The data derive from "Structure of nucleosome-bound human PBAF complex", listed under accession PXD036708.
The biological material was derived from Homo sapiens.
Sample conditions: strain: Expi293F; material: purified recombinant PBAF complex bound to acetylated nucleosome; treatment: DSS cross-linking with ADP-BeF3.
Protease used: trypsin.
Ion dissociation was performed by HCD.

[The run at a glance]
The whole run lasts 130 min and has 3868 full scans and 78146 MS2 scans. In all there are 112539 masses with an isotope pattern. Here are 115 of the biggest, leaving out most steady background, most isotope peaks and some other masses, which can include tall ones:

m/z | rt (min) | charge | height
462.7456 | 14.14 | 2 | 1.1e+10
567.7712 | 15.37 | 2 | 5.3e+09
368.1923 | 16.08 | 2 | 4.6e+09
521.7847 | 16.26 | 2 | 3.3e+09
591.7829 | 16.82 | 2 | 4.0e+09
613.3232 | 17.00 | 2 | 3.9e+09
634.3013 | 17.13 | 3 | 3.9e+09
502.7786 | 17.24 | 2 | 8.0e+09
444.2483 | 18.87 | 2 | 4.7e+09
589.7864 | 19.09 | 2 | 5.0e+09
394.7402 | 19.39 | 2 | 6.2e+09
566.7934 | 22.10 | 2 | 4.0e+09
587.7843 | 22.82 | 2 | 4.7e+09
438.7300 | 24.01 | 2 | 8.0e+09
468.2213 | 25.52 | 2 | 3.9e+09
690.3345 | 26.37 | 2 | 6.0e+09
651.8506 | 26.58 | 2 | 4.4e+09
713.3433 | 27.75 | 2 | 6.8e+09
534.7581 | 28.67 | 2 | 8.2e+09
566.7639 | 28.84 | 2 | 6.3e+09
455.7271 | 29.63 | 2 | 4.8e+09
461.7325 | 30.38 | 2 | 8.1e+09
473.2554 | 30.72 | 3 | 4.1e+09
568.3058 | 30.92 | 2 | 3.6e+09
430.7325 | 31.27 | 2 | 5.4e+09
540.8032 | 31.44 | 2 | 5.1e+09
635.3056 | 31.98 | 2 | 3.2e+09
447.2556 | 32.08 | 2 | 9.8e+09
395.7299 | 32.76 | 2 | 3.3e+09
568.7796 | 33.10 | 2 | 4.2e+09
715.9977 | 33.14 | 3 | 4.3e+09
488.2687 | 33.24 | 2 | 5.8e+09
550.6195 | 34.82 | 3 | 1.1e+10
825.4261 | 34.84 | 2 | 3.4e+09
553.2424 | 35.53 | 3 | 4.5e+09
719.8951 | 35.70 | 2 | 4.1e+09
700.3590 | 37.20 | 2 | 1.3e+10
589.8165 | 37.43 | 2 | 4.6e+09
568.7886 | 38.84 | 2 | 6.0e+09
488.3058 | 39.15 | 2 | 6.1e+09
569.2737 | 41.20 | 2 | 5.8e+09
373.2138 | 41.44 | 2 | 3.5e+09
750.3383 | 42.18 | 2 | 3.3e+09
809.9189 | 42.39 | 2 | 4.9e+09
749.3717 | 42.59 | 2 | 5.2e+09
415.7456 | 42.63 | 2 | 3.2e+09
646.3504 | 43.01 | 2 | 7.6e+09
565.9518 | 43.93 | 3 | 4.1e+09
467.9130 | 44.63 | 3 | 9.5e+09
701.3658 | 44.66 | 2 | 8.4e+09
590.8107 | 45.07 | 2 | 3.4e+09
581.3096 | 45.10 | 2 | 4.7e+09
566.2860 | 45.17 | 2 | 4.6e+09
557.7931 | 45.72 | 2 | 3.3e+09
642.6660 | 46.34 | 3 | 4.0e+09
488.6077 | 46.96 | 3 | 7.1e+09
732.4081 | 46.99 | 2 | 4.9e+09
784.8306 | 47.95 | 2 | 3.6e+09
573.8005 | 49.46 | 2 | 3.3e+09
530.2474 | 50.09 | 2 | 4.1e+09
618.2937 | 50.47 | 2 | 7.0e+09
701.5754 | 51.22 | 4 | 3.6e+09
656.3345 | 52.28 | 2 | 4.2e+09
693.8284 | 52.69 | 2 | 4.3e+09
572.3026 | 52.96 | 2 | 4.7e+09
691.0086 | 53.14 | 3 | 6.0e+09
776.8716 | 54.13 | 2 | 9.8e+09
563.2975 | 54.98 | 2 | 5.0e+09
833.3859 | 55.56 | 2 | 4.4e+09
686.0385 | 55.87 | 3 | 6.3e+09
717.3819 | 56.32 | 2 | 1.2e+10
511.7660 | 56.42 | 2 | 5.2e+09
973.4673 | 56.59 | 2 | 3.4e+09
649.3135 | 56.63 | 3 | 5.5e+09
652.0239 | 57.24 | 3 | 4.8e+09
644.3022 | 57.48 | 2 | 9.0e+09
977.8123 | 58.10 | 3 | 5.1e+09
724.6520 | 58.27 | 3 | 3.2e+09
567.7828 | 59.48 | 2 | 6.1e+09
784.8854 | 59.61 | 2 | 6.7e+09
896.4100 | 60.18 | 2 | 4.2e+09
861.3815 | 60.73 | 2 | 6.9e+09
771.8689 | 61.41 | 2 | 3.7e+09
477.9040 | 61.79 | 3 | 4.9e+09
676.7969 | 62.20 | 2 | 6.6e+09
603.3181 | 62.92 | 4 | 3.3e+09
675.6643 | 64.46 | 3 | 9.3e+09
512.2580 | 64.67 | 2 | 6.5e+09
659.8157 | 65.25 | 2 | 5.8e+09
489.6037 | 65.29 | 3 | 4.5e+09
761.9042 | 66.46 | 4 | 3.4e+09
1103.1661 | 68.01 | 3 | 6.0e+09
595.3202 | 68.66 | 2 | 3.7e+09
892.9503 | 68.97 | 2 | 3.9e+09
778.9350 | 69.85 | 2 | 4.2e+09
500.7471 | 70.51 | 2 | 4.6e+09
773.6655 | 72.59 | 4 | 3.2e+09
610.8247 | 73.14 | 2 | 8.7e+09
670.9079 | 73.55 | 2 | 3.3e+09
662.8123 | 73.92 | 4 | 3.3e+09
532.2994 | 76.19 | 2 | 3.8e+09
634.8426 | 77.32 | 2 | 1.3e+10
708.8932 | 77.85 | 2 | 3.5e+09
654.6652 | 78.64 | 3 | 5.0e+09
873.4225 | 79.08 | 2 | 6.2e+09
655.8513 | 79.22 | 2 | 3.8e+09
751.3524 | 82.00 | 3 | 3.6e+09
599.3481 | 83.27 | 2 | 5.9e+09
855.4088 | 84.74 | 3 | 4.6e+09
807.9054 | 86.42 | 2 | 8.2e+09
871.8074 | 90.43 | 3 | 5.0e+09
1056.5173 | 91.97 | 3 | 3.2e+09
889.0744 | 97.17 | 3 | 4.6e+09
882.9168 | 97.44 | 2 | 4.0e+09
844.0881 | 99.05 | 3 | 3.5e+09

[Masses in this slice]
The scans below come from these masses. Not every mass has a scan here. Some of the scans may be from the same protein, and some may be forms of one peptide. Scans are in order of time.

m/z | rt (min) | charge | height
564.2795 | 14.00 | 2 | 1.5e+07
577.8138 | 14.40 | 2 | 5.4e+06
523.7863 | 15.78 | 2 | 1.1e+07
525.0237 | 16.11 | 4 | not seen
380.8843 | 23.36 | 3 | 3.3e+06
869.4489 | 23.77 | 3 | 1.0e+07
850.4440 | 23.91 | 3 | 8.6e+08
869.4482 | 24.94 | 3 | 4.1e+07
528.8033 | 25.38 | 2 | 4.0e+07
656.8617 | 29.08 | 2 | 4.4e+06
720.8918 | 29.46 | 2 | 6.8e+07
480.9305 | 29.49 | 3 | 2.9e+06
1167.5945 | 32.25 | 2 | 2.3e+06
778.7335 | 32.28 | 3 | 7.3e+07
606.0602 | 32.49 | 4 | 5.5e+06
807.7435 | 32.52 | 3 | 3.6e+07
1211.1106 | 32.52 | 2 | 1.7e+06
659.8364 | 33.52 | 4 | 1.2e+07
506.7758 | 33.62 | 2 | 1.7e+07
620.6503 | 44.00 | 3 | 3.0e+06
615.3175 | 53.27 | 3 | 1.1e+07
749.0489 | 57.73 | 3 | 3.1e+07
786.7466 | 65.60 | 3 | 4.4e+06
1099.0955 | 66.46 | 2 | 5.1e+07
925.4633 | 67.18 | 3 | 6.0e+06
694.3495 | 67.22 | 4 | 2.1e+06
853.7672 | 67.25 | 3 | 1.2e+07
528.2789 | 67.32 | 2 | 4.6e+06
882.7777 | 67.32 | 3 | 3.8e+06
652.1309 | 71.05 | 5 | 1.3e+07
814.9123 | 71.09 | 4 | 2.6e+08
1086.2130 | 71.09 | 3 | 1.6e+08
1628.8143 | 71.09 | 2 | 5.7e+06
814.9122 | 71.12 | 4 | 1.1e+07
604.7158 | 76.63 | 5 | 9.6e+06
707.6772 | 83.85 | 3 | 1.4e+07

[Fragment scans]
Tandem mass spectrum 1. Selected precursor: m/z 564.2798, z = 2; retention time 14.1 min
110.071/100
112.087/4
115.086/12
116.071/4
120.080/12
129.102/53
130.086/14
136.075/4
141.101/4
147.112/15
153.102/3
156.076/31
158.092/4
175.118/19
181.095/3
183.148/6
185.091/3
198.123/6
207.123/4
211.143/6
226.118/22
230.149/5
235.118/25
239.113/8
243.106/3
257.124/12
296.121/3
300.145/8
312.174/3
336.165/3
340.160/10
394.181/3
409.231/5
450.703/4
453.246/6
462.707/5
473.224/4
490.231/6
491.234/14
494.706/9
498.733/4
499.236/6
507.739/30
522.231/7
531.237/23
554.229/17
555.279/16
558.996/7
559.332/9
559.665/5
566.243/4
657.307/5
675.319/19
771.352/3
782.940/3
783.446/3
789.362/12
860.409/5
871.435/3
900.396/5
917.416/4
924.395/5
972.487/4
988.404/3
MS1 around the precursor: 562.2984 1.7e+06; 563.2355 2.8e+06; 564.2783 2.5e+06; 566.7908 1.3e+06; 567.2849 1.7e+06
Potential peptides:
- IPQNPSPHTH (confident)
Protein: AT-rich interactive domain-containing protein 2 (ARID2, Q68CP9)
Interpreted peaks: immonium H 110.07; y1 156.08; a2 183.15; internal-PS 185.09; internal-PQ-28 198.12; internal-PH-28 207.12; b2 211.14; internal-PQ 226.12; internal-PH 235.12; y2-18 239.11; internal-QN 243.11; y2 257.12; internal-PHT 336.17; internal-PQN 340.16; y3 394.18; y8-17^2+ 450.70; b4 453.25; y4-18 473.22; y4 491.23; y9-18^2+ 498.73; y9^2+ 507.74; prec-18^2+ 555.28; y6-18 657.31; y6 675.32; y7-18 771.35; y7 789.36; b8 871.44; y8-17 900.40; y8 917.42; b9 972.49

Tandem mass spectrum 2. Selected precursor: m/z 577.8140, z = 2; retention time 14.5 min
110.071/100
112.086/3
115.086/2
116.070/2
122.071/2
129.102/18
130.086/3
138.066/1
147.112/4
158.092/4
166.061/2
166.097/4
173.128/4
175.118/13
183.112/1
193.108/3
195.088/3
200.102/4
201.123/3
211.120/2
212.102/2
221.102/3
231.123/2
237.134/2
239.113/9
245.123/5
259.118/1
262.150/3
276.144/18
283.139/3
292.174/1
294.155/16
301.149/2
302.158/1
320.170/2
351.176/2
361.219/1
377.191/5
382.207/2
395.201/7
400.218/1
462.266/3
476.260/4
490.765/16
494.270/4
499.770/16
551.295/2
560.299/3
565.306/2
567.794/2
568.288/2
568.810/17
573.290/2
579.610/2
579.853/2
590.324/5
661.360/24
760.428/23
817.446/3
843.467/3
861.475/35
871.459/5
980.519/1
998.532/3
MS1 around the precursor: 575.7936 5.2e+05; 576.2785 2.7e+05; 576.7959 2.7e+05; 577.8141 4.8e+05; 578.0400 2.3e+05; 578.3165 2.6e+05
Potential peptides:
- GVHTVAQTVSR (confident)
Protein: AT-rich interactive domain-containing protein 2 (ARID2, Q68CP9)
Interpreted peaks: immonium H 110.07; immonium R-17 112.09; a2 129.10; y1-17 158.09; internal-TV-28 173.13; y1 175.12; internal-TV-18 183.11; internal-AQ 200.10; internal-TV 201.12; internal-HT-28 211.12; internal-HT-18 221.10; internal-VH 237.13; internal-HT 239.11; y2-17 245.12; y2 262.15; b3-18 276.14; internal-AQT-18 283.14; b3 294.16; internal-AQT 301.15; y3 361.22; b4-18 377.19; b4 395.20; internal-TVAQ 400.22; y4 462.27; b5-18 476.26; b5 494.27; y9^2+ 499.77; b6 565.31; prec-18^2+ 568.81; y5 590.32; y6 661.36; y7 760.43; y8-18 843.47; y8 861.48; b10 980.52; y9 998.53

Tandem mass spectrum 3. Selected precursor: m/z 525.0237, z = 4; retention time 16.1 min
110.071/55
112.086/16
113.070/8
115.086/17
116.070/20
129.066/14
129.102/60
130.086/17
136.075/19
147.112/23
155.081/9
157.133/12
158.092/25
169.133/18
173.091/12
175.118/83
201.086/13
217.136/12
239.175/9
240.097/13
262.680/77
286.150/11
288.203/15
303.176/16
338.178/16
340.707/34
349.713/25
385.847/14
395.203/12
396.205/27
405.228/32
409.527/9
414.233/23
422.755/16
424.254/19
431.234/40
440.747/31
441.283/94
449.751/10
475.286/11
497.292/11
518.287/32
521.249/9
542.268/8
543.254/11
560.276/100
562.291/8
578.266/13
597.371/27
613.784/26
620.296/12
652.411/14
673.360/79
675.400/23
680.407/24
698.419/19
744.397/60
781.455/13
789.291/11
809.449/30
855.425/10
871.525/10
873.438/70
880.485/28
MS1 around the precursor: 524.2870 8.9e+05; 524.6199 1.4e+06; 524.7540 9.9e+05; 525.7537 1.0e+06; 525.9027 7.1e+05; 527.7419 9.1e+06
Potential peptides:
- PSPHTHQQQNAPVTVIQSK (likely)
Protein: AT-rich interactive domain-containing protein 2 (ARID2, Q68CP9), if the peptide is right
Interpreted peaks: immonium H 110.07; y1-18 129.10; y1-17 130.09; y1 147.11; y3-17^2+ 173.09; b10^3+ 385.85; b11^3+ 409.53; y4 475.29; b9^2+ 521.25; b10^2+ 578.27; b11^2+ 613.78; y6 675.40; y8 871.53

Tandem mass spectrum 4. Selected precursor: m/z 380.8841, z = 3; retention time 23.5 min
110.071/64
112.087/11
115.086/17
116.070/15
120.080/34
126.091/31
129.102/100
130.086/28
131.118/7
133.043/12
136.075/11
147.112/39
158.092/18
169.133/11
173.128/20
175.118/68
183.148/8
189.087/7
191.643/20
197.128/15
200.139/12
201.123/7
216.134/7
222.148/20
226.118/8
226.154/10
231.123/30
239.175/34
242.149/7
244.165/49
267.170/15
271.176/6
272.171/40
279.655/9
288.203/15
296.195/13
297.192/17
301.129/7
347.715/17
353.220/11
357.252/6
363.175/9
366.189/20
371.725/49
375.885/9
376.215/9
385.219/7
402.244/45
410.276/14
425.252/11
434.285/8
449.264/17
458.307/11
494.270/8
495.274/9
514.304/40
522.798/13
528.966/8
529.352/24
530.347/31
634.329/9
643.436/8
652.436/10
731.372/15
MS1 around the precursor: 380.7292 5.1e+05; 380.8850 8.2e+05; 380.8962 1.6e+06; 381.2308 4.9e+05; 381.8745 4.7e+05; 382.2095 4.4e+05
Potential peptides:
- KAPIPC(cam)EVVK (confident)
Protein: AT-rich interactive domain-containing protein 2 (ARID2, Q68CP9)
Interpreted peaks: y1-18 129.10; y1-17 130.09; immonium C(cam) 133.04; y1 147.11; y3^2+ 173.13; b4-17^2+ 197.13; b2 200.14; b3 297.19; y6^2+ 366.19; b4 410.28; y5 634.33; y6 731.37

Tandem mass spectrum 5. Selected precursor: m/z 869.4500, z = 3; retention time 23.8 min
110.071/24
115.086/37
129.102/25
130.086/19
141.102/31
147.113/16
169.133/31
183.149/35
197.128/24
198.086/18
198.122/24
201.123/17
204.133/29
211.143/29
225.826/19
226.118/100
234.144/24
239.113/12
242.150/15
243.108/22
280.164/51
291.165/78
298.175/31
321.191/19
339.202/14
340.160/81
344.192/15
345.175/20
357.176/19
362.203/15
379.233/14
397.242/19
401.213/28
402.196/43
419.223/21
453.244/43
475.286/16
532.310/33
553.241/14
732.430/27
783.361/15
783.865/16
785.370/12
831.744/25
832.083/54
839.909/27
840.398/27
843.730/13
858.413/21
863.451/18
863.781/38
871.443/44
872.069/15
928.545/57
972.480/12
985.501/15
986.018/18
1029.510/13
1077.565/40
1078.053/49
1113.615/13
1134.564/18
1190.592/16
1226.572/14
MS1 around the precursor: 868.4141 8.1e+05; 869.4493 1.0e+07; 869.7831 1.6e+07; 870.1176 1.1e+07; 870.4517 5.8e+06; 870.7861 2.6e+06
Potential peptides: no peptide assigned

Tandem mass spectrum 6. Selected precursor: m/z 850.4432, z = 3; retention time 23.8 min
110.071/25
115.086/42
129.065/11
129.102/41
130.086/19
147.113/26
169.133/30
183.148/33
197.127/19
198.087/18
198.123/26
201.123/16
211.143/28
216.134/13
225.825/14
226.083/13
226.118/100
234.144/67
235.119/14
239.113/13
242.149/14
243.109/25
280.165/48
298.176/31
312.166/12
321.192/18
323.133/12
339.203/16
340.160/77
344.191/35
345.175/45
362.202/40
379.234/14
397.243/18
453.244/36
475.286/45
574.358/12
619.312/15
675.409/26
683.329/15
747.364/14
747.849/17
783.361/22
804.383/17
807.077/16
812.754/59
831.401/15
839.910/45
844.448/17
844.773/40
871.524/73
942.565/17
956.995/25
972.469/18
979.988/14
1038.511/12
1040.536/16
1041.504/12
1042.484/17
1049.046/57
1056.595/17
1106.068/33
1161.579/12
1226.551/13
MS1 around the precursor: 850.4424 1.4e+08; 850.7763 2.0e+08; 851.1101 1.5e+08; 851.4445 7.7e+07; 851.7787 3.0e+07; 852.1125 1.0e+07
Potential peptides:
- IPQNPSPHTHQQQNAPVTVIQSK (confident)
Protein: AT-rich interactive domain-containing protein 2 (ARID2, Q68CP9)
Interpreted peaks: immonium H 110.07; y1-18 129.10; y1-17 130.09; y1 147.11; internal-PV-28 169.13; a2 183.15; internal-PV 197.13; internal-PQ-28 198.12; internal-VT 201.12; b2 211.14; y2-18 216.13; internal-PQ 226.12; y2 234.14; internal-PH 235.12; internal-HT 239.11; internal-IQ 242.15; internal-QN 243.11; internal-PVT-18 280.17; internal-PVT 298.18; b3-18 321.19; b3 339.20; internal-PQN 340.16; y3-18 344.19; y3-17 345.18; y3 362.20; y7-17^2+ 379.23; internal-PVTV 397.24; b4 453.24; y4 475.29; y5 574.36; b11^2+ 619.31; y6 675.41; b12^2+ 683.33; b13^2+ 747.36; b14^2+ 804.38; y22^3+ 812.75; b15-17^2+ 831.40; b15^2+ 839.91; prec-18^3+ 844.45; prec-17^3+ 844.77; y8 871.52; y9 942.57; y17^2+ 957.00; b18-17^2+ 979.99; y19-17^2+ 1040.54; y19^2+ 1049.05; y10 1056.60; y20^2+ 1106.07; y21-17^2+ 1161.58

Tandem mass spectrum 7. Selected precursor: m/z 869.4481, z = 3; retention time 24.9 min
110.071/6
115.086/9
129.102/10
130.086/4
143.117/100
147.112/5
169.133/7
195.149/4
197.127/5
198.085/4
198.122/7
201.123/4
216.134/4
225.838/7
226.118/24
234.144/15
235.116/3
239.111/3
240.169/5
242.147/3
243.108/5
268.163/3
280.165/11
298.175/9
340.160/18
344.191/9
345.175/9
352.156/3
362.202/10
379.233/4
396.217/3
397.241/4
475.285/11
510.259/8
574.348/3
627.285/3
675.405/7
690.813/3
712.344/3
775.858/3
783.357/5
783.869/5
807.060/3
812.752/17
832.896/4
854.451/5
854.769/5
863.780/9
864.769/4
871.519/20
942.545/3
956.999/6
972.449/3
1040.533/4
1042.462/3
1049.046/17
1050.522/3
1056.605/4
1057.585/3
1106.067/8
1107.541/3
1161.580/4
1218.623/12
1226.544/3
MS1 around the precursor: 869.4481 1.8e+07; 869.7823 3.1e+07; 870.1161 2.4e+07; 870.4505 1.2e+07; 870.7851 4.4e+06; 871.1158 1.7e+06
Compared with scan 6, the neutral mass is about 57.01 Da heavier. Recurring here: scan 6's y6, y8, y9, y10, y17^2+, y19^2+, y20^2+ and y22^3+. Shifted by that mass, divided by the ion's charge: that scan's b2 to 268.16, b3 to 396.22, b4 to 510.26, b14^2+ to 832.90.
Potential peptides:
- (cam)-IPQNPSPHTHQQQNAPVTVIQSK (probable)
Protein: AT-rich interactive domain-containing protein 2 (ARID2, Q68CP9)
Interpreted peaks: immonium H 110.07; y1-18 129.10; y1-17 130.09; a1 143.12; y1 147.11; internal-PV-28 169.13; internal-PV 197.13; internal-PQ-28 198.12; internal-VT 201.12; y2-18 216.13; internal-PQ 226.12; y2 234.14; internal-PH 235.12; internal-HT 239.11; a2 240.17; internal-IQ 242.15; internal-QN 243.11; b2 268.16; internal-PVT-18 280.17; internal-PVT 298.18; internal-PQN 340.16; y3-18 344.19; y3-17 345.18; y3 362.20; y7-17^2+ 379.23; b3 396.22; internal-PVTV 397.24; y4 475.29; b4 510.26; y5 574.35; y6 675.41; y22^3+ 812.75; b14^2+ 832.90; prec-17^3+ 863.78; y8 871.52; y9 942.55; y17^2+ 957.00; y19-17^2+ 1040.53; y19^2+ 1049.05; y10 1056.61; y20^2+ 1106.07; y21-17^2+ 1161.58; y22^2+ 1218.62

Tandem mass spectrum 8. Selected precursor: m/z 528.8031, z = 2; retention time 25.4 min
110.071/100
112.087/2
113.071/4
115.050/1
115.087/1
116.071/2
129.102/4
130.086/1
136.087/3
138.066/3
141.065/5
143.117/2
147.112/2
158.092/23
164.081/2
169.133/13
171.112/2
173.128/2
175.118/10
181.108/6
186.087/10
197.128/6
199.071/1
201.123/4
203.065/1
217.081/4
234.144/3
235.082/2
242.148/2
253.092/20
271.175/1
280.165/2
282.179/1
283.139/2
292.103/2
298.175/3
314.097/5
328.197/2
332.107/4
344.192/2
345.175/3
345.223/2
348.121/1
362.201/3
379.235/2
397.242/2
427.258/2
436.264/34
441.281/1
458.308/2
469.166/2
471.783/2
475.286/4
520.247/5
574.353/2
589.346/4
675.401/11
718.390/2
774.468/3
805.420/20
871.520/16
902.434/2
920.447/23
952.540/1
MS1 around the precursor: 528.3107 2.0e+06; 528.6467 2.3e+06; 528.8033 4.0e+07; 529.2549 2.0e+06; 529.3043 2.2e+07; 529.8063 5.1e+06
Against scan 6, this peptide measures about 1492.72 Da lighter. Shared peaks include scan 6's y1, y2, y3, y4, y5, y6 and y8.
Potential peptides:
- NAPVTVIQSK (confident)
Protein: AT-rich interactive domain-containing protein 2 (ARID2, Q68CP9)
Interpreted peaks: y1-18 129.10; y1-17 130.09; y1 147.11; a2 158.09; b2 186.09; y2 234.14; internal-PVT-18 280.17; b3 283.14; internal-PVT 298.18; y3-18 344.19; y3-17 345.18; y3 362.20; internal-PVTV 397.24; y8-18^2+ 427.26; y8^2+ 436.26; y9^2+ 471.78; y4 475.29; y5 574.35; y6 675.40; y7 774.47; y8 871.52

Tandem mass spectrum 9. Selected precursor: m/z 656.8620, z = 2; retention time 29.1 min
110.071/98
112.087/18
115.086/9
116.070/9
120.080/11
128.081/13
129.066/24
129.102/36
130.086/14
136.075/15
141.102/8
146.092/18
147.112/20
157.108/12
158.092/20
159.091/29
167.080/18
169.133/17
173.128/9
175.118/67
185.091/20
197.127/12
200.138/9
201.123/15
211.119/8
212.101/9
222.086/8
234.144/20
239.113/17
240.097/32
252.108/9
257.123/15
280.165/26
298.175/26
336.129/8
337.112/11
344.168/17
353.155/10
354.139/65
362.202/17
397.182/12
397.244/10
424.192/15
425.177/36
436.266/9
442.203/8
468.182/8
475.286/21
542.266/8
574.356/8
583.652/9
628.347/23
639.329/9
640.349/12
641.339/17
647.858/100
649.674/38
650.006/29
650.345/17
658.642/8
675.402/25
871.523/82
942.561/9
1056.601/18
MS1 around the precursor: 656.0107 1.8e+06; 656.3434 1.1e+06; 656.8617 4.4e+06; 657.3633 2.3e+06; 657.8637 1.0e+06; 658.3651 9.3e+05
Compared with scan 8, the neutral mass is about 256.12 Da heavier. Recurring here: scan 8's y1, y2, y3, y4, y5, y6, y8 and y8^2+. Shifted by that mass: that scan's b2 to 442.20 (b4 here).
Potential peptides:
- QQNAPVTVIQSK (confident)
Protein: AT-rich interactive domain-containing protein 2 (ARID2, Q68CP9)
Interpreted peaks: y1-18 129.10; y1-17 130.09; y1 147.11; internal-PV-28 169.13; internal-VT-28 173.13; internal-PV 197.13; internal-VT 201.12; y2 234.14; b2-18 239.11; b2-17 240.10; b2 257.12; internal-PVT-18 280.17; internal-PVT 298.18; b3-18 353.16; b3-17 354.14; y3 362.20; internal-PVTV 397.24; b4-18 424.19; b4-17 425.18; y8^2+ 436.27; b4 442.20; y4 475.29; y5 574.36; prec-18^2+ 647.86; y6 675.40; y8 871.52; y9 942.56; y10 1056.60

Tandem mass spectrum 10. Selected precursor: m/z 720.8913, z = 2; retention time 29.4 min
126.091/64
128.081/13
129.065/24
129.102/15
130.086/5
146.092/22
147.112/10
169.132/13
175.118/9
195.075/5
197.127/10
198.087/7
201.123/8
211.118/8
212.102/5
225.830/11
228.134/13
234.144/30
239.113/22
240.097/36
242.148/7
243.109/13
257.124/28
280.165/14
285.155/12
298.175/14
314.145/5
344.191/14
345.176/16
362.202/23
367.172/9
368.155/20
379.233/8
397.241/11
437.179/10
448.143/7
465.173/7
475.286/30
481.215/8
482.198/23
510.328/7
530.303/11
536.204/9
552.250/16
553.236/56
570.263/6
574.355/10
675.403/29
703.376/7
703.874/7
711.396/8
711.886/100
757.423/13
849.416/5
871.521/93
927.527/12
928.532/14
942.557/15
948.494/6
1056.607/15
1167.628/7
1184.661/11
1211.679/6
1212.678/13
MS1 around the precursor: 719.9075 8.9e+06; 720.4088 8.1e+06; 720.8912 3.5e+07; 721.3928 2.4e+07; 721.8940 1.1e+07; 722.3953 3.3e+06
Compared with scan 9, this peptide measures about 128.06 Da heavier. Recurring here: that scan's y2, y3, y4, y5, y6, y8, y9 and y10. Shifted by that mass: that scan's b4 to 570.26 (b5 here).
Potential peptides:
- QQQNAPVTVIQSK (confident)
Protein: AT-rich interactive domain-containing protein 2 (ARID2, Q68CP9)
Interpreted peaks: y1-18 129.10; y1-17 130.09; y1 147.11; internal-PV-28 169.13; internal-PV 197.13; internal-VT 201.12; y2 234.14; b2-18 239.11; b2-17 240.10; internal-IQ 242.15; internal-QN 243.11; b2 257.12; internal-PVT-18 280.17; internal-PVT 298.18; internal-QNA 314.15; y3-18 344.19; y3-17 345.18; y3 362.20; b3-18 367.17; b3-17 368.16; internal-PVTV 397.24; y4 475.29; b4-18 481.22; b4-17 482.20; internal-PVTVI 510.33; b5-18 552.25; b5-17 553.24; b5 570.26; y5 574.36; y6 675.40; prec-18^2+ 711.89; b8-18 849.42; y8 871.52; y9 942.56; b9-18 948.49; y10 1056.61; y11-17 1167.63; y11 1184.66

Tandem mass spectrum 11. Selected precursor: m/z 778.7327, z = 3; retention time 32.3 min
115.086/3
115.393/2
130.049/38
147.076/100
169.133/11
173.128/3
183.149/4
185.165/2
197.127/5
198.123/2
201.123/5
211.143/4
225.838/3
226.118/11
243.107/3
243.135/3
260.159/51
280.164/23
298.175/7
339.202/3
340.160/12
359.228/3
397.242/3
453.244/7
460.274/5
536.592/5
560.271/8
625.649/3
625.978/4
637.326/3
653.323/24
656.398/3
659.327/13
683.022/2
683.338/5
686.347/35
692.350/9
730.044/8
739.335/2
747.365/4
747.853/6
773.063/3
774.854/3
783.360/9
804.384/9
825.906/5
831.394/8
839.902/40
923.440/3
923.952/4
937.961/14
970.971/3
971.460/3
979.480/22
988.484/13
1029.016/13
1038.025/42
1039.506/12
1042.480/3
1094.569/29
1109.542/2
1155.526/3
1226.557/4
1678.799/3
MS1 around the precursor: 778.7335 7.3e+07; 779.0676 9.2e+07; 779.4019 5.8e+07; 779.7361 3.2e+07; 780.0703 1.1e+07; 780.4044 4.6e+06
Compared with scan 6, this peptide measures about 215.13 Da lighter. Shared peaks include that scan's b2, b3, b4, b12^2+, b13^2+, b14^2+ and b15^2+. Shifted by that mass: scan 6's y3 to 147.08 (y1 here), y4 to 260.16 (y2 here), y5 to 359.23 (y3 here), y6 to 460.27 (y4 here), y8 to 656.40 (y6 here).
Potential peptides:
- IPQNPSPHTHQQQNAPVTVIQ (confident)
Protein: AT-rich interactive domain-containing protein 2 (ARID2, Q68CP9)
Interpreted peaks: y1-17 130.05; y1 147.08; internal-PV-28 169.13; internal-VT-28 173.13; a2 183.15; internal-PV 197.13; internal-PQ-28 198.12; internal-VT 201.12; b2 211.14; internal-PQ 226.12; internal-QN 243.11; y2-17 243.14; y2 260.16; internal-PVT-18 280.16; internal-PVT 298.18; b3 339.20; internal-PQN 340.16; y3 359.23; internal-PVTV 397.24; b4 453.24; y4 460.27; b6 637.33; y6 656.40; b12^2+ 683.34; b13^2+ 747.37; prec-17^3+ 773.06; b14^2+ 804.38; b15-17^2+ 831.39; b15^2+ 839.90; b17^2+ 937.96; b18-18^2+ 979.48; b18^2+ 988.48; b19-18^2+ 1029.02; b19^2+ 1038.03; b20^2+ 1094.57; b10 1109.54; b15 1678.80

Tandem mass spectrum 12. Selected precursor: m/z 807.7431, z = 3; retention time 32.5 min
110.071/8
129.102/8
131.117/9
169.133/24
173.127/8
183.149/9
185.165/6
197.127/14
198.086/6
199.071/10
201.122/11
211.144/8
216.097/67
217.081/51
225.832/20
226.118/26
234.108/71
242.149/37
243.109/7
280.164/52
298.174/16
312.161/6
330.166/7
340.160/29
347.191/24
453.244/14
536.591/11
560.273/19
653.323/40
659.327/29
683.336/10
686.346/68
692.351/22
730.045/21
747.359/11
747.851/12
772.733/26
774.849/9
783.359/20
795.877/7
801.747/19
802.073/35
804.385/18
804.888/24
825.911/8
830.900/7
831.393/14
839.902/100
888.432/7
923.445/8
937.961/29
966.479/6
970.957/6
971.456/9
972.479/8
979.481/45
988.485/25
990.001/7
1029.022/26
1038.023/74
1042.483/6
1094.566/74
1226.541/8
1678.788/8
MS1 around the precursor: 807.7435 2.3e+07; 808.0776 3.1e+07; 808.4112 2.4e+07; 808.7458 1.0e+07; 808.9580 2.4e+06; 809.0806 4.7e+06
Compared with scan 11, this peptide measures about 87.03 Da heavier. The peaks in common include that scan's b13^2+, b14^2+, b15, b15^2+, b17^2+, b18^2+, b19^2+ and b20^2+. Shifted by that mass: scan 11's y1 to 234.11 (y2 here), y2 to 347.19 (y3 here).
Potential peptides:
- IPQNPSPHTHQQQNAPVTVIQS (confident)
Protein: AT-rich interactive domain-containing protein 2 (ARID2, Q68CP9)
Interpreted peaks: immonium H 110.07; internal-PV-28 169.13; internal-VT-28 173.13; a2 183.15; internal-PV 197.13; internal-VT 201.12; b2 211.14; y2-18 216.10; y2-17 217.08; internal-PQ 226.12; y2 234.11; internal-IQ 242.15; internal-QN 243.11; internal-PVT-18 280.16; internal-PVT 298.17; y3-17 330.17; internal-PQN 340.16; y3 347.19; b4 453.24; b12^2+ 683.34; b13^2+ 747.36; b14-17^2+ 795.88; prec-18^3+ 801.75; prec-17^3+ 802.07; b14^2+ 804.39; b14^2+ isotope 804.89; b15-18^2+ 830.90; b15-17^2+ 831.39; b15^2+ 839.90; b16^2+ 888.43; b17^2+ 937.96; b9 972.48; b18-18^2+ 979.48; b18^2+ 988.49; b19-18^2+ 1029.02; b19^2+ 1038.02; b20^2+ 1094.57; b15 1678.79

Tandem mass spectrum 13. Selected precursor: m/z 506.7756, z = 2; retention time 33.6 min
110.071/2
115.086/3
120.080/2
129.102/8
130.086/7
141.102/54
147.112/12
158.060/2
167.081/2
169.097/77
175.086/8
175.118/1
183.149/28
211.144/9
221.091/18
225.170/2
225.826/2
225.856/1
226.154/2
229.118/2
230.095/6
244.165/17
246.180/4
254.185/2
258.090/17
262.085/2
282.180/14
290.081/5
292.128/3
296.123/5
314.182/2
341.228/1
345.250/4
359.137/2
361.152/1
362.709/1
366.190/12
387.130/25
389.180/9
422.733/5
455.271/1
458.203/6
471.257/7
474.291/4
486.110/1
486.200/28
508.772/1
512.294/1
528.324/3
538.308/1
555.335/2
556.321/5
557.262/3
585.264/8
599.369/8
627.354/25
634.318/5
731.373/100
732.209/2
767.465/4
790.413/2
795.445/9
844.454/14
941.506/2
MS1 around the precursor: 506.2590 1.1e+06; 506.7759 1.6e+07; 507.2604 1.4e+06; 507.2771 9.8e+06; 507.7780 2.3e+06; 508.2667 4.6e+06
Compared with scan 4, this peptide measures about 128.09 Da lighter. The peaks in common include that scan's y1, y5, y6 and y6^2+. Moved by the same mass: that scan's b3 to 169.10 (b2 here), b4 to 282.18 (b3 here).
Potential peptides:
- APIPC(cam)EVVK (confident)
Protein: AT-rich interactive domain-containing protein 2 (ARID2, Q68CP9)
Interpreted peaks: y1-18 129.10; y1-17 130.09; a2 141.10; y1 147.11; b2 169.10; internal-PI-28 183.15; internal-PI 211.14; internal-EV 229.12; internal-PC(cam)-28 230.10; y2 246.18; a3 254.19; internal-PC(cam) 258.09; internal-C(cam)E-28 262.09; b3 282.18; internal-C(cam)E 290.08; y3 345.25; y6^2+ 366.19; internal-PC(cam)E 387.13; y7^2+ 422.73; y8^2+ 471.26; y4 474.29; internal-PC(cam)EV 486.20; internal-PC(cam)EVV 585.26; y5 634.32; y6 731.37; y7 844.45; y8 941.51

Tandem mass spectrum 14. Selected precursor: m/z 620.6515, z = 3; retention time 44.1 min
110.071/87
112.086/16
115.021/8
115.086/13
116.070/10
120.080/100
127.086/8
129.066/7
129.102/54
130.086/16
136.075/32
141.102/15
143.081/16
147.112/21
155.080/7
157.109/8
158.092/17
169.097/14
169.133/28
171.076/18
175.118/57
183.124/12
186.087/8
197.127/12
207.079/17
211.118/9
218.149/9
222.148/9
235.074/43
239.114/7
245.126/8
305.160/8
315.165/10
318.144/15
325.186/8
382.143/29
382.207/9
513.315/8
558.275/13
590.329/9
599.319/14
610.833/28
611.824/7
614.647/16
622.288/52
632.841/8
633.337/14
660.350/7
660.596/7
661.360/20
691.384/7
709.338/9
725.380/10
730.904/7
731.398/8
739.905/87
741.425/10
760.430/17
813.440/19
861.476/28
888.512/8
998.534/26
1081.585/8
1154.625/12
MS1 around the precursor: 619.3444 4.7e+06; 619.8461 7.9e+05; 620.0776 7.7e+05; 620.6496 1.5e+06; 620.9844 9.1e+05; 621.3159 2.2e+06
Against scan 2, this peptide measures about 705.32 Da heavier. Recurring here: scan 2's y1, y5, y6, y7, y8 and y9.
Potential peptides:
- M(ox)SFPVQGVHTVAQTVSR (confident)
Protein: AT-rich interactive domain-containing protein 2 (ARID2, Q68CP9)
Interpreted peaks: immonium H 110.07; immonium R-17 112.09; immonium F 120.08; y1-18 157.11; y1-17 158.09; internal-PV-28 169.13; b2-64 171.08; y1 175.12; internal-QG 186.09; internal-PV 197.13; a2 207.08; internal-HT-28 211.12; b2 235.07; internal-HT 239.11; y2-17 245.13; b3-64 318.14; internal-PVQ 325.19; b3 382.14; internal-PVQG 382.21; y5 590.33; prec-64^3+ 599.32; prec-18^3+ 614.65; y12-18^2+ 632.84; y12-17^2+ 633.34; y6 661.36; y13^2+ 691.38; y14-18^2+ 730.90; y14-17^2+ 731.40; y14^2+ 739.91; y7 760.43; y15^2+ 813.44; y8 861.48; y9 998.53; y11 1154.63

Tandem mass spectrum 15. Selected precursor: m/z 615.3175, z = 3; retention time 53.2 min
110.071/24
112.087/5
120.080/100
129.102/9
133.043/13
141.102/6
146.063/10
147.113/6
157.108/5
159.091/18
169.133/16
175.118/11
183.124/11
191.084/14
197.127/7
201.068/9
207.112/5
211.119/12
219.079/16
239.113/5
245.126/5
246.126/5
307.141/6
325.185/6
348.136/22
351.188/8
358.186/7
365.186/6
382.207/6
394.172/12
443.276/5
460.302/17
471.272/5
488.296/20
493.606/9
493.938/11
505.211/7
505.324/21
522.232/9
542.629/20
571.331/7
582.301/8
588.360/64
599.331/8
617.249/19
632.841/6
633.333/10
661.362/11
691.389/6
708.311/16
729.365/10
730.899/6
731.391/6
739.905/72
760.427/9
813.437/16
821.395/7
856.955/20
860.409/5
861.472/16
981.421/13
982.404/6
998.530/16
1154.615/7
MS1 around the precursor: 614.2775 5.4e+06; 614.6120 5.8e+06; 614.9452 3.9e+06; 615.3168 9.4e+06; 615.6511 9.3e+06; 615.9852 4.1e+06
Relative to scan 14, this peptide measures about 16.00 Da lighter. The peaks in common include scan 14's y1, y6, y7, y8, y9, y11, y14^2+ and y15^2+. Shifted by that mass: that scan's b2 to 219.08.
Potential peptides:
- MSFPVQGVHTVAQTVSR (confident)
Protein: AT-rich interactive domain-containing protein 2 (ARID2, Q68CP9)
Interpreted peaks: immonium H 110.07; immonium R-17 112.09; immonium F 120.08; y1-18 157.11; internal-PV-28 169.13; y1 175.12; a2 191.08; internal-PV 197.13; b2-18 201.07; internal-HT-28 211.12; b2 219.08; internal-HT 239.11; y2-17 245.13; internal-PVQ 325.19; b3-18 348.14; internal-PVQG 382.21; y14^3+ 493.61; y14^3+ isotope 493.94; y15^3+ 542.63; y12-18^2+ 632.84; y12-17^2+ 633.33; y6 661.36; y14-18^2+ 730.90; y14-17^2+ 731.39; y14^2+ 739.91; y7 760.43; y15^2+ 813.44; y16^2+ 856.96; y8 861.47; y9 998.53; y11 1154.62

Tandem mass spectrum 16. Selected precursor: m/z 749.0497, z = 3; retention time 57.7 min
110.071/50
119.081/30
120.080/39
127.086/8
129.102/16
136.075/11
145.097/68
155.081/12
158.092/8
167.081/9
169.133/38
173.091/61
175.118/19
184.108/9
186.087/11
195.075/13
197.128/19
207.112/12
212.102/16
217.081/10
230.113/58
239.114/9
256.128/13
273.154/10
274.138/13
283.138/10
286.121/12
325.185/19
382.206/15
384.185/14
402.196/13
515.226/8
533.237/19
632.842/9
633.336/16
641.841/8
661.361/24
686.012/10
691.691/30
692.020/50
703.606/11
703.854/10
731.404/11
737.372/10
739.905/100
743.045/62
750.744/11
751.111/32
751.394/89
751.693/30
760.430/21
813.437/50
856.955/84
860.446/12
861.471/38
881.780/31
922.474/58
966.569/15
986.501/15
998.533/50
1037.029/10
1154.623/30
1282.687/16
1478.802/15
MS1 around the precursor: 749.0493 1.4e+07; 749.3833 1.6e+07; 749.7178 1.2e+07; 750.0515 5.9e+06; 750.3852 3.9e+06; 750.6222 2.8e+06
Relative to scan 15, the neutral mass is about 401.20 Da heavier. Shared peaks include that scan's y6, y7, y8, y9, y11, y14^2+, y15^2+ and y16^2+.
Potential peptides:
- TATQMSFPVQGVHTVAQTVSR (confident)
Protein: AT-rich interactive domain-containing protein 2 (ARID2, Q68CP9)
Interpreted peaks: immonium H 110.07; immonium F 120.08; a2 145.10; b2-18 155.08; y1-17 158.09; internal-PV-28 169.13; b2 173.09; y1 175.12; internal-QG 186.09; internal-PV 197.13; internal-TQ-18 212.10; internal-TQ 230.11; internal-HT 239.11; b3-18 256.13; b3 274.14; internal-PVQ 325.19; internal-PVQG 382.21; b4-18 384.19; b4 402.20; b5-18 515.23; b5 533.24; y12-18^2+ 632.84; y12-17^2+ 633.34; y12^2+ 641.84; y6 661.36; y19^3+ 691.69; y19^3+ isotope 692.02; y14^2+ 739.91; prec-18^3+ 743.05; y7 760.43; y15^2+ 813.44; y16^2+ 856.96; y8 861.47; y17^2+ 922.47; y18^2+ 986.50; y9 998.53; y19^2+ 1037.03; y11 1154.62; y12 1282.69; y14 1478.80

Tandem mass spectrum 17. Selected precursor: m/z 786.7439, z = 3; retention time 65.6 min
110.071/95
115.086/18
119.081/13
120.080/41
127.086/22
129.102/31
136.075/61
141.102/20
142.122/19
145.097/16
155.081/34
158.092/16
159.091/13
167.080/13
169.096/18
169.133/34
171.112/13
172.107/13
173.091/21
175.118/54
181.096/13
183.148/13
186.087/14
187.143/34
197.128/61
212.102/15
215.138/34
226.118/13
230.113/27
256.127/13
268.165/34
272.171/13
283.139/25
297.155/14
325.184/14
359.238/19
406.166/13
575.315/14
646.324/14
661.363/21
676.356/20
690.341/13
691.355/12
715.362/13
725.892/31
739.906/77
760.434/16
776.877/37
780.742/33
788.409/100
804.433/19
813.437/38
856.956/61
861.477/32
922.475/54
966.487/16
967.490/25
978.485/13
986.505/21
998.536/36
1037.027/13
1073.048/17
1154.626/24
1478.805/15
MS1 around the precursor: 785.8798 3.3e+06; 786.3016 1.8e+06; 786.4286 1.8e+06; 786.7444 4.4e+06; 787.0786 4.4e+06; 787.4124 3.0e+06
Compared with scan 16, this peptide measures about 113.08 Da heavier. The peaks in common include that scan's y11, y14, y14^2+, y15^2+, y16^2+, y17^2+, y18^2+ and y19^2+. Shifted by that mass: scan 16's b5 to 646.32 (b6 here).
Potential peptides:
- LTATQMSFPVQGVHTVAQTVSR (confident)
Protein: AT-rich interactive domain-containing protein 2 (ARID2, Q68CP9)
Interpreted peaks: immonium H 110.07; immonium F 120.08; internal-TA-28 145.10; internal-TA-18 155.08; y1-17 158.09; internal-VA 171.11; y3-18^2+ 172.11; internal-TA 173.09; y1 175.12; internal-QG 186.09; a2 187.14; b2-18 197.13; internal-TQ-18 212.10; b2 215.14; internal-TQ 230.11; b3-18 268.17; internal-PVQ 325.18; b6 646.32; y6 661.36; y20^3+ 715.36; y14^2+ 739.91; y7 760.43; prec-18^3+ 780.74; y15-18^2+ 804.43; y15^2+ 813.44; y16^2+ 856.96; y8 861.48; y17^2+ 922.48; y18^2+ 986.51; y9 998.54; y19^2+ 1037.03; y11 1154.63; y14 1478.81

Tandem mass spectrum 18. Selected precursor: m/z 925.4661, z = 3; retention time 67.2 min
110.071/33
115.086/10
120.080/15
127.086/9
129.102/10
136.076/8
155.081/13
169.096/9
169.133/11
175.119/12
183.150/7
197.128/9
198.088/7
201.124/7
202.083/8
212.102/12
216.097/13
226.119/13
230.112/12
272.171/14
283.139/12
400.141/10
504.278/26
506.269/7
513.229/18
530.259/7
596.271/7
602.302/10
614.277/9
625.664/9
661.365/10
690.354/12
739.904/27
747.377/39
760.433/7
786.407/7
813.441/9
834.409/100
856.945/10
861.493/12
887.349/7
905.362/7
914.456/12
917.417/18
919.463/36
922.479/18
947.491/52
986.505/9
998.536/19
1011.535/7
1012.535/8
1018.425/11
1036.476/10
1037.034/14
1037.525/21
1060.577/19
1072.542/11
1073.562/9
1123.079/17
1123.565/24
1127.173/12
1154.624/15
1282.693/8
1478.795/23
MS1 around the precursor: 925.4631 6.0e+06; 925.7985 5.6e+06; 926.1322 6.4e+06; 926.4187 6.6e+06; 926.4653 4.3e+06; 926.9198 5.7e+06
Relative to scan 17, this peptide measures about 416.17 Da heavier. Shared peaks include scan 17's y11, y14, y14^2+, y15^2+, y16^2+, y17^2+, y18^2+ and y19^2+.
Potential peptides:
- QSSNLTATQMSFPVQGVHTVAQTVSR (confident)
Protein: AT-rich interactive domain-containing protein 2 (ARID2, Q68CP9)
Interpreted peaks: immonium H 110.07; immonium F 120.08; y1 175.12; b2-18 198.09; b2 216.10; b4-17 400.14; b5-17 513.23; b5 530.26; b6-17 614.28; y6 661.37; y14^2+ 739.90; y7 760.43; y15^2+ 813.44; y16^2+ 856.95; y8 861.49; prec-18^3+ 919.46; y17^2+ 922.48; y18^2+ 986.51; y9 998.54; y19^2+ 1037.03; y20^2+ 1072.54; y21^2+ 1123.08; y11 1154.62; y12 1282.69; y14 1478.80

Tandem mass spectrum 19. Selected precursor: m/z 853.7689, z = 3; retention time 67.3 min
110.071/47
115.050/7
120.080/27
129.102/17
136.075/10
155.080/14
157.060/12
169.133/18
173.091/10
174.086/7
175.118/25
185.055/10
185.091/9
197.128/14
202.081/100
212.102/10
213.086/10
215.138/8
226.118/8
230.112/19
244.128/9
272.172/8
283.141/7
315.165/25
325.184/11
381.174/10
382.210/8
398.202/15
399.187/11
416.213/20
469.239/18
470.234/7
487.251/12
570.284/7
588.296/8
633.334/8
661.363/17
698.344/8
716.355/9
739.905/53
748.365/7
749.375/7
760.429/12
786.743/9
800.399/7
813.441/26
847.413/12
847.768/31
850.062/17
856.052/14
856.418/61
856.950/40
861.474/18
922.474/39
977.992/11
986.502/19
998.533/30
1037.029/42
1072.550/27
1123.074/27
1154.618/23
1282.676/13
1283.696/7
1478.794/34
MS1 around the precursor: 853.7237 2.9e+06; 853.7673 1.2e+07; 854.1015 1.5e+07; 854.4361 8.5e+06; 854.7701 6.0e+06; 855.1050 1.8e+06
Against scan 17, the neutral mass is about 201.07 Da heavier. The peaks in common include scan 17's y11, y14, y14^2+, y15^2+, y16^2+, y17^2+, y18^2+ and y19^2+. Moved by the same mass: scan 17's b2 to 416.21 (b4 here).
Potential peptides:
- SNLTATQMSFPVQGVHTVAQTVSR (confident)
Protein: AT-rich interactive domain-containing protein 2 (ARID2, Q68CP9)
Interpreted peaks: immonium H 110.07; immonium F 120.08; internal-TA-18 155.08; internal-PV-28 169.13; internal-TA 173.09; a2 174.09; y1 175.12; b2-17 185.06; internal-PV 197.13; b2 202.08; internal-TQ-18 212.10; internal-LT 215.14; internal-TQ 230.11; b3 315.17; internal-PVQ 325.18; internal-PVQG 382.21; b4-18 398.20; b4-17 399.19; b4 416.21; b5-18 469.24; b5 487.25; b6-18 570.28; b6 588.30; y12-17^2+ 633.33; y6 661.36; b7-18 698.34; b7 716.36; y14^2+ 739.91; y7 760.43; y22^3+ 786.74; y15^2+ 813.44; prec-18^3+ 847.77; y16^2+ 856.95; y8 861.47; y17^2+ 922.47; y18-17^2+ 977.99; y18^2+ 986.50; y9 998.53; y19^2+ 1037.03; y20^2+ 1072.55; y21^2+ 1123.07; y11 1154.62; y12 1282.68; y14 1478.79

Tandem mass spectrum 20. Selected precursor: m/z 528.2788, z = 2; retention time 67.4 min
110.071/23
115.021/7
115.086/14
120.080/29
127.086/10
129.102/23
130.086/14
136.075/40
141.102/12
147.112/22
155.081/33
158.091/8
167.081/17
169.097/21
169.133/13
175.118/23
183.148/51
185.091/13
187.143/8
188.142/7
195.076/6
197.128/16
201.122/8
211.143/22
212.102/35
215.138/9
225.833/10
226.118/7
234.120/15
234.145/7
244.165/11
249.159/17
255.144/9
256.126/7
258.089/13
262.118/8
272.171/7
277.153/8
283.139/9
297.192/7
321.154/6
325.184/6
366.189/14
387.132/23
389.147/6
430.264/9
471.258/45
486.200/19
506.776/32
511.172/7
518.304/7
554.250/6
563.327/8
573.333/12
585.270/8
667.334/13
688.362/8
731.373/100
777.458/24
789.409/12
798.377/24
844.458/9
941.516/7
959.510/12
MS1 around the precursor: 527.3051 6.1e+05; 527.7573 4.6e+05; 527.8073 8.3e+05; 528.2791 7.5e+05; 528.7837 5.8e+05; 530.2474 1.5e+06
Relative to scan 13, the neutral mass is about 43.01 Da heavier. Recurring here: that scan's y1, y6, y6^2+, y7, y8 and y8^2+. Moved by the same mass: that scan's b2 to 212.10, b3 to 325.18.
Potential peptides:
- (carb)-APIPC(cam)EVVK (likely)
Protein: AT-rich interactive domain-containing protein 2 (ARID2, Q68CP9), if the peptide is right
Interpreted peaks: y1-18 129.10; y1-17 130.09; y1 147.11; b2 212.10; a3 297.19; b3 325.18; y6^2+ 366.19; internal-PC(cam)E 387.13; internal-C(cam)EV 389.15; y8^2+ 471.26; internal-PC(cam)EV 486.20; internal-PC(cam)EVV 585.27; y6 731.37; y7 844.46; y8 941.52

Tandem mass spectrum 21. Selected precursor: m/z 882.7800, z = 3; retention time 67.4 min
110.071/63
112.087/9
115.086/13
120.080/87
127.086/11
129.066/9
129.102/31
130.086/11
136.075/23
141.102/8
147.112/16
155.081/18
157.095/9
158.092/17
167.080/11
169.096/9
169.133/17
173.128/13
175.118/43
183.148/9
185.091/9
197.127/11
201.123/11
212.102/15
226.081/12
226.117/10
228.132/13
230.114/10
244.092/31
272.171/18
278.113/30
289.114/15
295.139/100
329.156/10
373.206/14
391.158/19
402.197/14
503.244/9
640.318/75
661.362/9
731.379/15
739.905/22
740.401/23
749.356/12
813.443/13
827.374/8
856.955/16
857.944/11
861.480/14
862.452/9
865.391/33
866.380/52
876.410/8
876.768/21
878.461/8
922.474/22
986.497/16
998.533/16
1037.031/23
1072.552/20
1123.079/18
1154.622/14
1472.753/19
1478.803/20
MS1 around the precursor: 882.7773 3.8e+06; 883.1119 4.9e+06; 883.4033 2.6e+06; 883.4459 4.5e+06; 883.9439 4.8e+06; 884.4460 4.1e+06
Compared with scan 19, the neutral mass is about 87.03 Da heavier. Recurring here: that scan's y14^2+, y15^2+, y16^2+, y17^2+, y18^2+, y19^2+, y20^2+ and y21^2+. Moved by the same mass: that scan's b2 to 289.11 (b3 here), b3 to 402.20 (b4 here), b4 to 503.24 (b5 here).
Potential peptides:
- SSNLTATQMSFPVQGVHTVAQTVSR (confident)
Protein: AT-rich interactive domain-containing protein 2 (ARID2, Q68CP9)
Interpreted peaks: immonium H 110.07; immonium R-17 112.09; immonium F 120.08; y1-17 158.09; y1 175.12; b3 289.11; b4 402.20; b5 503.24; y6 661.36; y14^2+ 739.91; y14^2+ isotope 740.40; y15^2+ 813.44; y16^2+ 856.96; y8 861.48; prec-18^3+ 876.77; y17^2+ 922.47; y18^2+ 986.50; y9 998.53; y19^2+ 1037.03; y20^2+ 1072.55; y21^2+ 1123.08; y11 1154.62; y14 1478.80

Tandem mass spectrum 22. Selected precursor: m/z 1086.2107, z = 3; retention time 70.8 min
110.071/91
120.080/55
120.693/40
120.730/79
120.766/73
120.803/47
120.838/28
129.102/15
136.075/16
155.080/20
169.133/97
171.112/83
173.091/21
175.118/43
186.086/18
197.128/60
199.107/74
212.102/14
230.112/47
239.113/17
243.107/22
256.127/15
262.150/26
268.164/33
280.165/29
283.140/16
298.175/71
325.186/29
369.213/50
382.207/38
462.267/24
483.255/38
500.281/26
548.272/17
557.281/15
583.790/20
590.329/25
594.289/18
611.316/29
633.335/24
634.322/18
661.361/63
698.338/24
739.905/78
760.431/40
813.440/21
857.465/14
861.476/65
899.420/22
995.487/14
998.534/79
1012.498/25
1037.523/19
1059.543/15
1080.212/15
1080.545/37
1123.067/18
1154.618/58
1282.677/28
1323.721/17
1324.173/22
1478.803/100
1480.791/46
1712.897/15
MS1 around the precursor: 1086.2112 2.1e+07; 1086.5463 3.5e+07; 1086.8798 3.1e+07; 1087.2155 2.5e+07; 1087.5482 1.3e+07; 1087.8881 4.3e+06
Compared with scan 18, the neutral mass is about 482.23 Da heavier. The peaks in common include that scan's y8, y9, y11, y12, y14, y14^2+, y15^2+ and y21^2+. Shifted by that mass: that scan's b2 to 698.34 (b7 here), b5 to 1012.50 (b10 here).
Potential peptides:
- TPVANQSSNLTATQMSFPVQGVHTVAQTVSR (confident)
Protein: AT-rich interactive domain-containing protein 2 (ARID2, Q68CP9)
Interpreted peaks: immonium H 110.07; immonium F 120.08; internal-TA-18 155.08; internal-PV-28 169.13; a2 171.11; internal-TA 173.09; y1 175.12; internal-AN 186.09; internal-PV 197.13; b2 199.11; internal-TQ-18 212.10; internal-TQ 230.11; internal-HT 239.11; internal-NQ 243.11; y2 262.15; internal-PVA 268.16; b3-18 280.17; b3 298.18; internal-PVQ 325.19; b4 369.21; internal-PVAN 382.21; y4 462.27; b5 483.26; y5 590.33; b6-17 594.29; b6 611.32; y12-17^2+ 633.34; y6 661.36; b7 698.34; y14^2+ 739.91; y7 760.43; y15^2+ 813.44; y8 861.48; b9 899.42; b10-17 995.49; y9 998.53; b10 1012.50; prec-18^3+ 1080.21; prec-17^3+ 1080.55; y21^2+ 1123.07; y11 1154.62; y12 1282.68; y14 1478.80; y16 1712.90

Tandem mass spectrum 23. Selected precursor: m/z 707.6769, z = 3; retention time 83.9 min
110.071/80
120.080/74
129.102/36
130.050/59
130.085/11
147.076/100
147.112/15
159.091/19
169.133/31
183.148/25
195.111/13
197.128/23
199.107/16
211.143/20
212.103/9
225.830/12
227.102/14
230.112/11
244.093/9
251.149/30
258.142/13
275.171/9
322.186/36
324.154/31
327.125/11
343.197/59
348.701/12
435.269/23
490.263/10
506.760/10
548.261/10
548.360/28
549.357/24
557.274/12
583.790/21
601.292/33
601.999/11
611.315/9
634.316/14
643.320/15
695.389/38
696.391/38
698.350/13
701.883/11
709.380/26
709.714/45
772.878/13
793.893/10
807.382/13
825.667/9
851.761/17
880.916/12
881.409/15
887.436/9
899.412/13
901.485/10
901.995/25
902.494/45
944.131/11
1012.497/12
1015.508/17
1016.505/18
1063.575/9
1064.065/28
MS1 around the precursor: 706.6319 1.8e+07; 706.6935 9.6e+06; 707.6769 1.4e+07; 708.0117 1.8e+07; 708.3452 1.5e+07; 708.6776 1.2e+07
Compared with scan 22, the neutral mass is about 1135.60 Da lighter. Recurring here: that scan's b2, b6, b7, b9 and b10. Shifted by that mass: that scan's y12 to 147.08 (y1 here), y14 to 343.20 (y3 here).
Potential peptides:
- TPVANQSSNLTATQMSFPVQ (probable)
Protein: AT-rich interactive domain-containing protein 2 (ARID2, Q68CP9)
Interpreted peaks: immonium F 120.08; y1-17 130.05; y1 147.08; b2 199.11; y3 343.20; y4 490.26; b6 611.32; b7 698.35; b9-18 881.41; b9 899.41; b10 1012.50

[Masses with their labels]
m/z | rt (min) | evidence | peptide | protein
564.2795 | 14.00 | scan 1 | IPQNPSPHTH | ARID2
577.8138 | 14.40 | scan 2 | GVHTVAQTVSR | ARID2
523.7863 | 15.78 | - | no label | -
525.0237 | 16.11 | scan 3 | PSPHTHQQQNAPVTVIQSK (uncertain) | ARID2, if the peptide is right
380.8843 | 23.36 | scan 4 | KAPIPC(cam)EVVK | ARID2
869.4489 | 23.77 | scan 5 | no label | -
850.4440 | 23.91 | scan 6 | IPQNPSPHTHQQQNAPVTVIQSK | ARID2
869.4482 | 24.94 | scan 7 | (cam)-IPQNPSPHTHQQQNAPVTVIQSK | ARID2
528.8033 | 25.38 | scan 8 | NAPVTVIQSK | ARID2
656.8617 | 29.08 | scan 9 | QQNAPVTVIQSK | ARID2
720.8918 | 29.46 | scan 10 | QQQNAPVTVIQSK | ARID2
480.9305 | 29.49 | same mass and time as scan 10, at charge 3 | QQQNAPVTVIQSK | ARID2
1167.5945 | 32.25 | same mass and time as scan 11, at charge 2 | IPQNPSPHTHQQQNAPVTVIQ | ARID2
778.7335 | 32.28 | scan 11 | IPQNPSPHTHQQQNAPVTVIQ | ARID2
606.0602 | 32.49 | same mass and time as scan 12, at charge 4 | IPQNPSPHTHQQQNAPVTVIQS | ARID2
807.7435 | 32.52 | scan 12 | IPQNPSPHTHQQQNAPVTVIQS | ARID2
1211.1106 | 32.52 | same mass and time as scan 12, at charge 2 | IPQNPSPHTHQQQNAPVTVIQS | ARID2
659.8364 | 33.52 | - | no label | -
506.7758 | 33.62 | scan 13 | APIPC(cam)EVVK | ARID2
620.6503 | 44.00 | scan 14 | M(ox)SFPVQGVHTVAQTVSR | ARID2
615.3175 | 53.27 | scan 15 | MSFPVQGVHTVAQTVSR | ARID2
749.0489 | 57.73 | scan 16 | TATQMSFPVQGVHTVAQTVSR | ARID2
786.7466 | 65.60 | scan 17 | LTATQMSFPVQGVHTVAQTVSR | ARID2
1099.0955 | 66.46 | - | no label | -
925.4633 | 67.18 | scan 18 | QSSNLTATQMSFPVQGVHTVAQTVSR | ARID2
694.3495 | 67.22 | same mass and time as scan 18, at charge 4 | QSSNLTATQMSFPVQGVHTVAQTVSR | ARID2
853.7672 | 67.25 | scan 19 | SNLTATQMSFPVQGVHTVAQTVSR | ARID2
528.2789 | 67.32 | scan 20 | (carb)-APIPC(cam)EVVK (uncertain) | ARID2, if the peptide is right
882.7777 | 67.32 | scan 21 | SSNLTATQMSFPVQGVHTVAQTVSR | ARID2
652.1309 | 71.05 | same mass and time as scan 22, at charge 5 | TPVANQSSNLTATQMSFPVQGVHTVAQTVSR | ARID2
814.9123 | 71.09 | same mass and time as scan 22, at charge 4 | TPVANQSSNLTATQMSFPVQGVHTVAQTVSR | ARID2
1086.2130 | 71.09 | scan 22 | TPVANQSSNLTATQMSFPVQGVHTVAQTVSR | ARID2
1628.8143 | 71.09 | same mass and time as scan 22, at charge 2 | TPVANQSSNLTATQMSFPVQGVHTVAQTVSR | ARID2
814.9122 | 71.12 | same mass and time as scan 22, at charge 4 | TPVANQSSNLTATQMSFPVQGVHTVAQTVSR | ARID2
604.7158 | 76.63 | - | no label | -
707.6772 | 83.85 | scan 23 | TPVANQSSNLTATQMSFPVQ | ARID2

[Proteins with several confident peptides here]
- Scans 1, 2, 4, 6, 7, 8, 9, 10, 11, 12, 13, 14, 15, 16, 17, 18, 19, 21, 22 and 23: 18 peptides of AT-rich interactive domain-containing protein 2 (ARID2, Q68CP9). These scans cover residues 653-715 of its 1835 residues. Scans 3 and 20 may belong here too.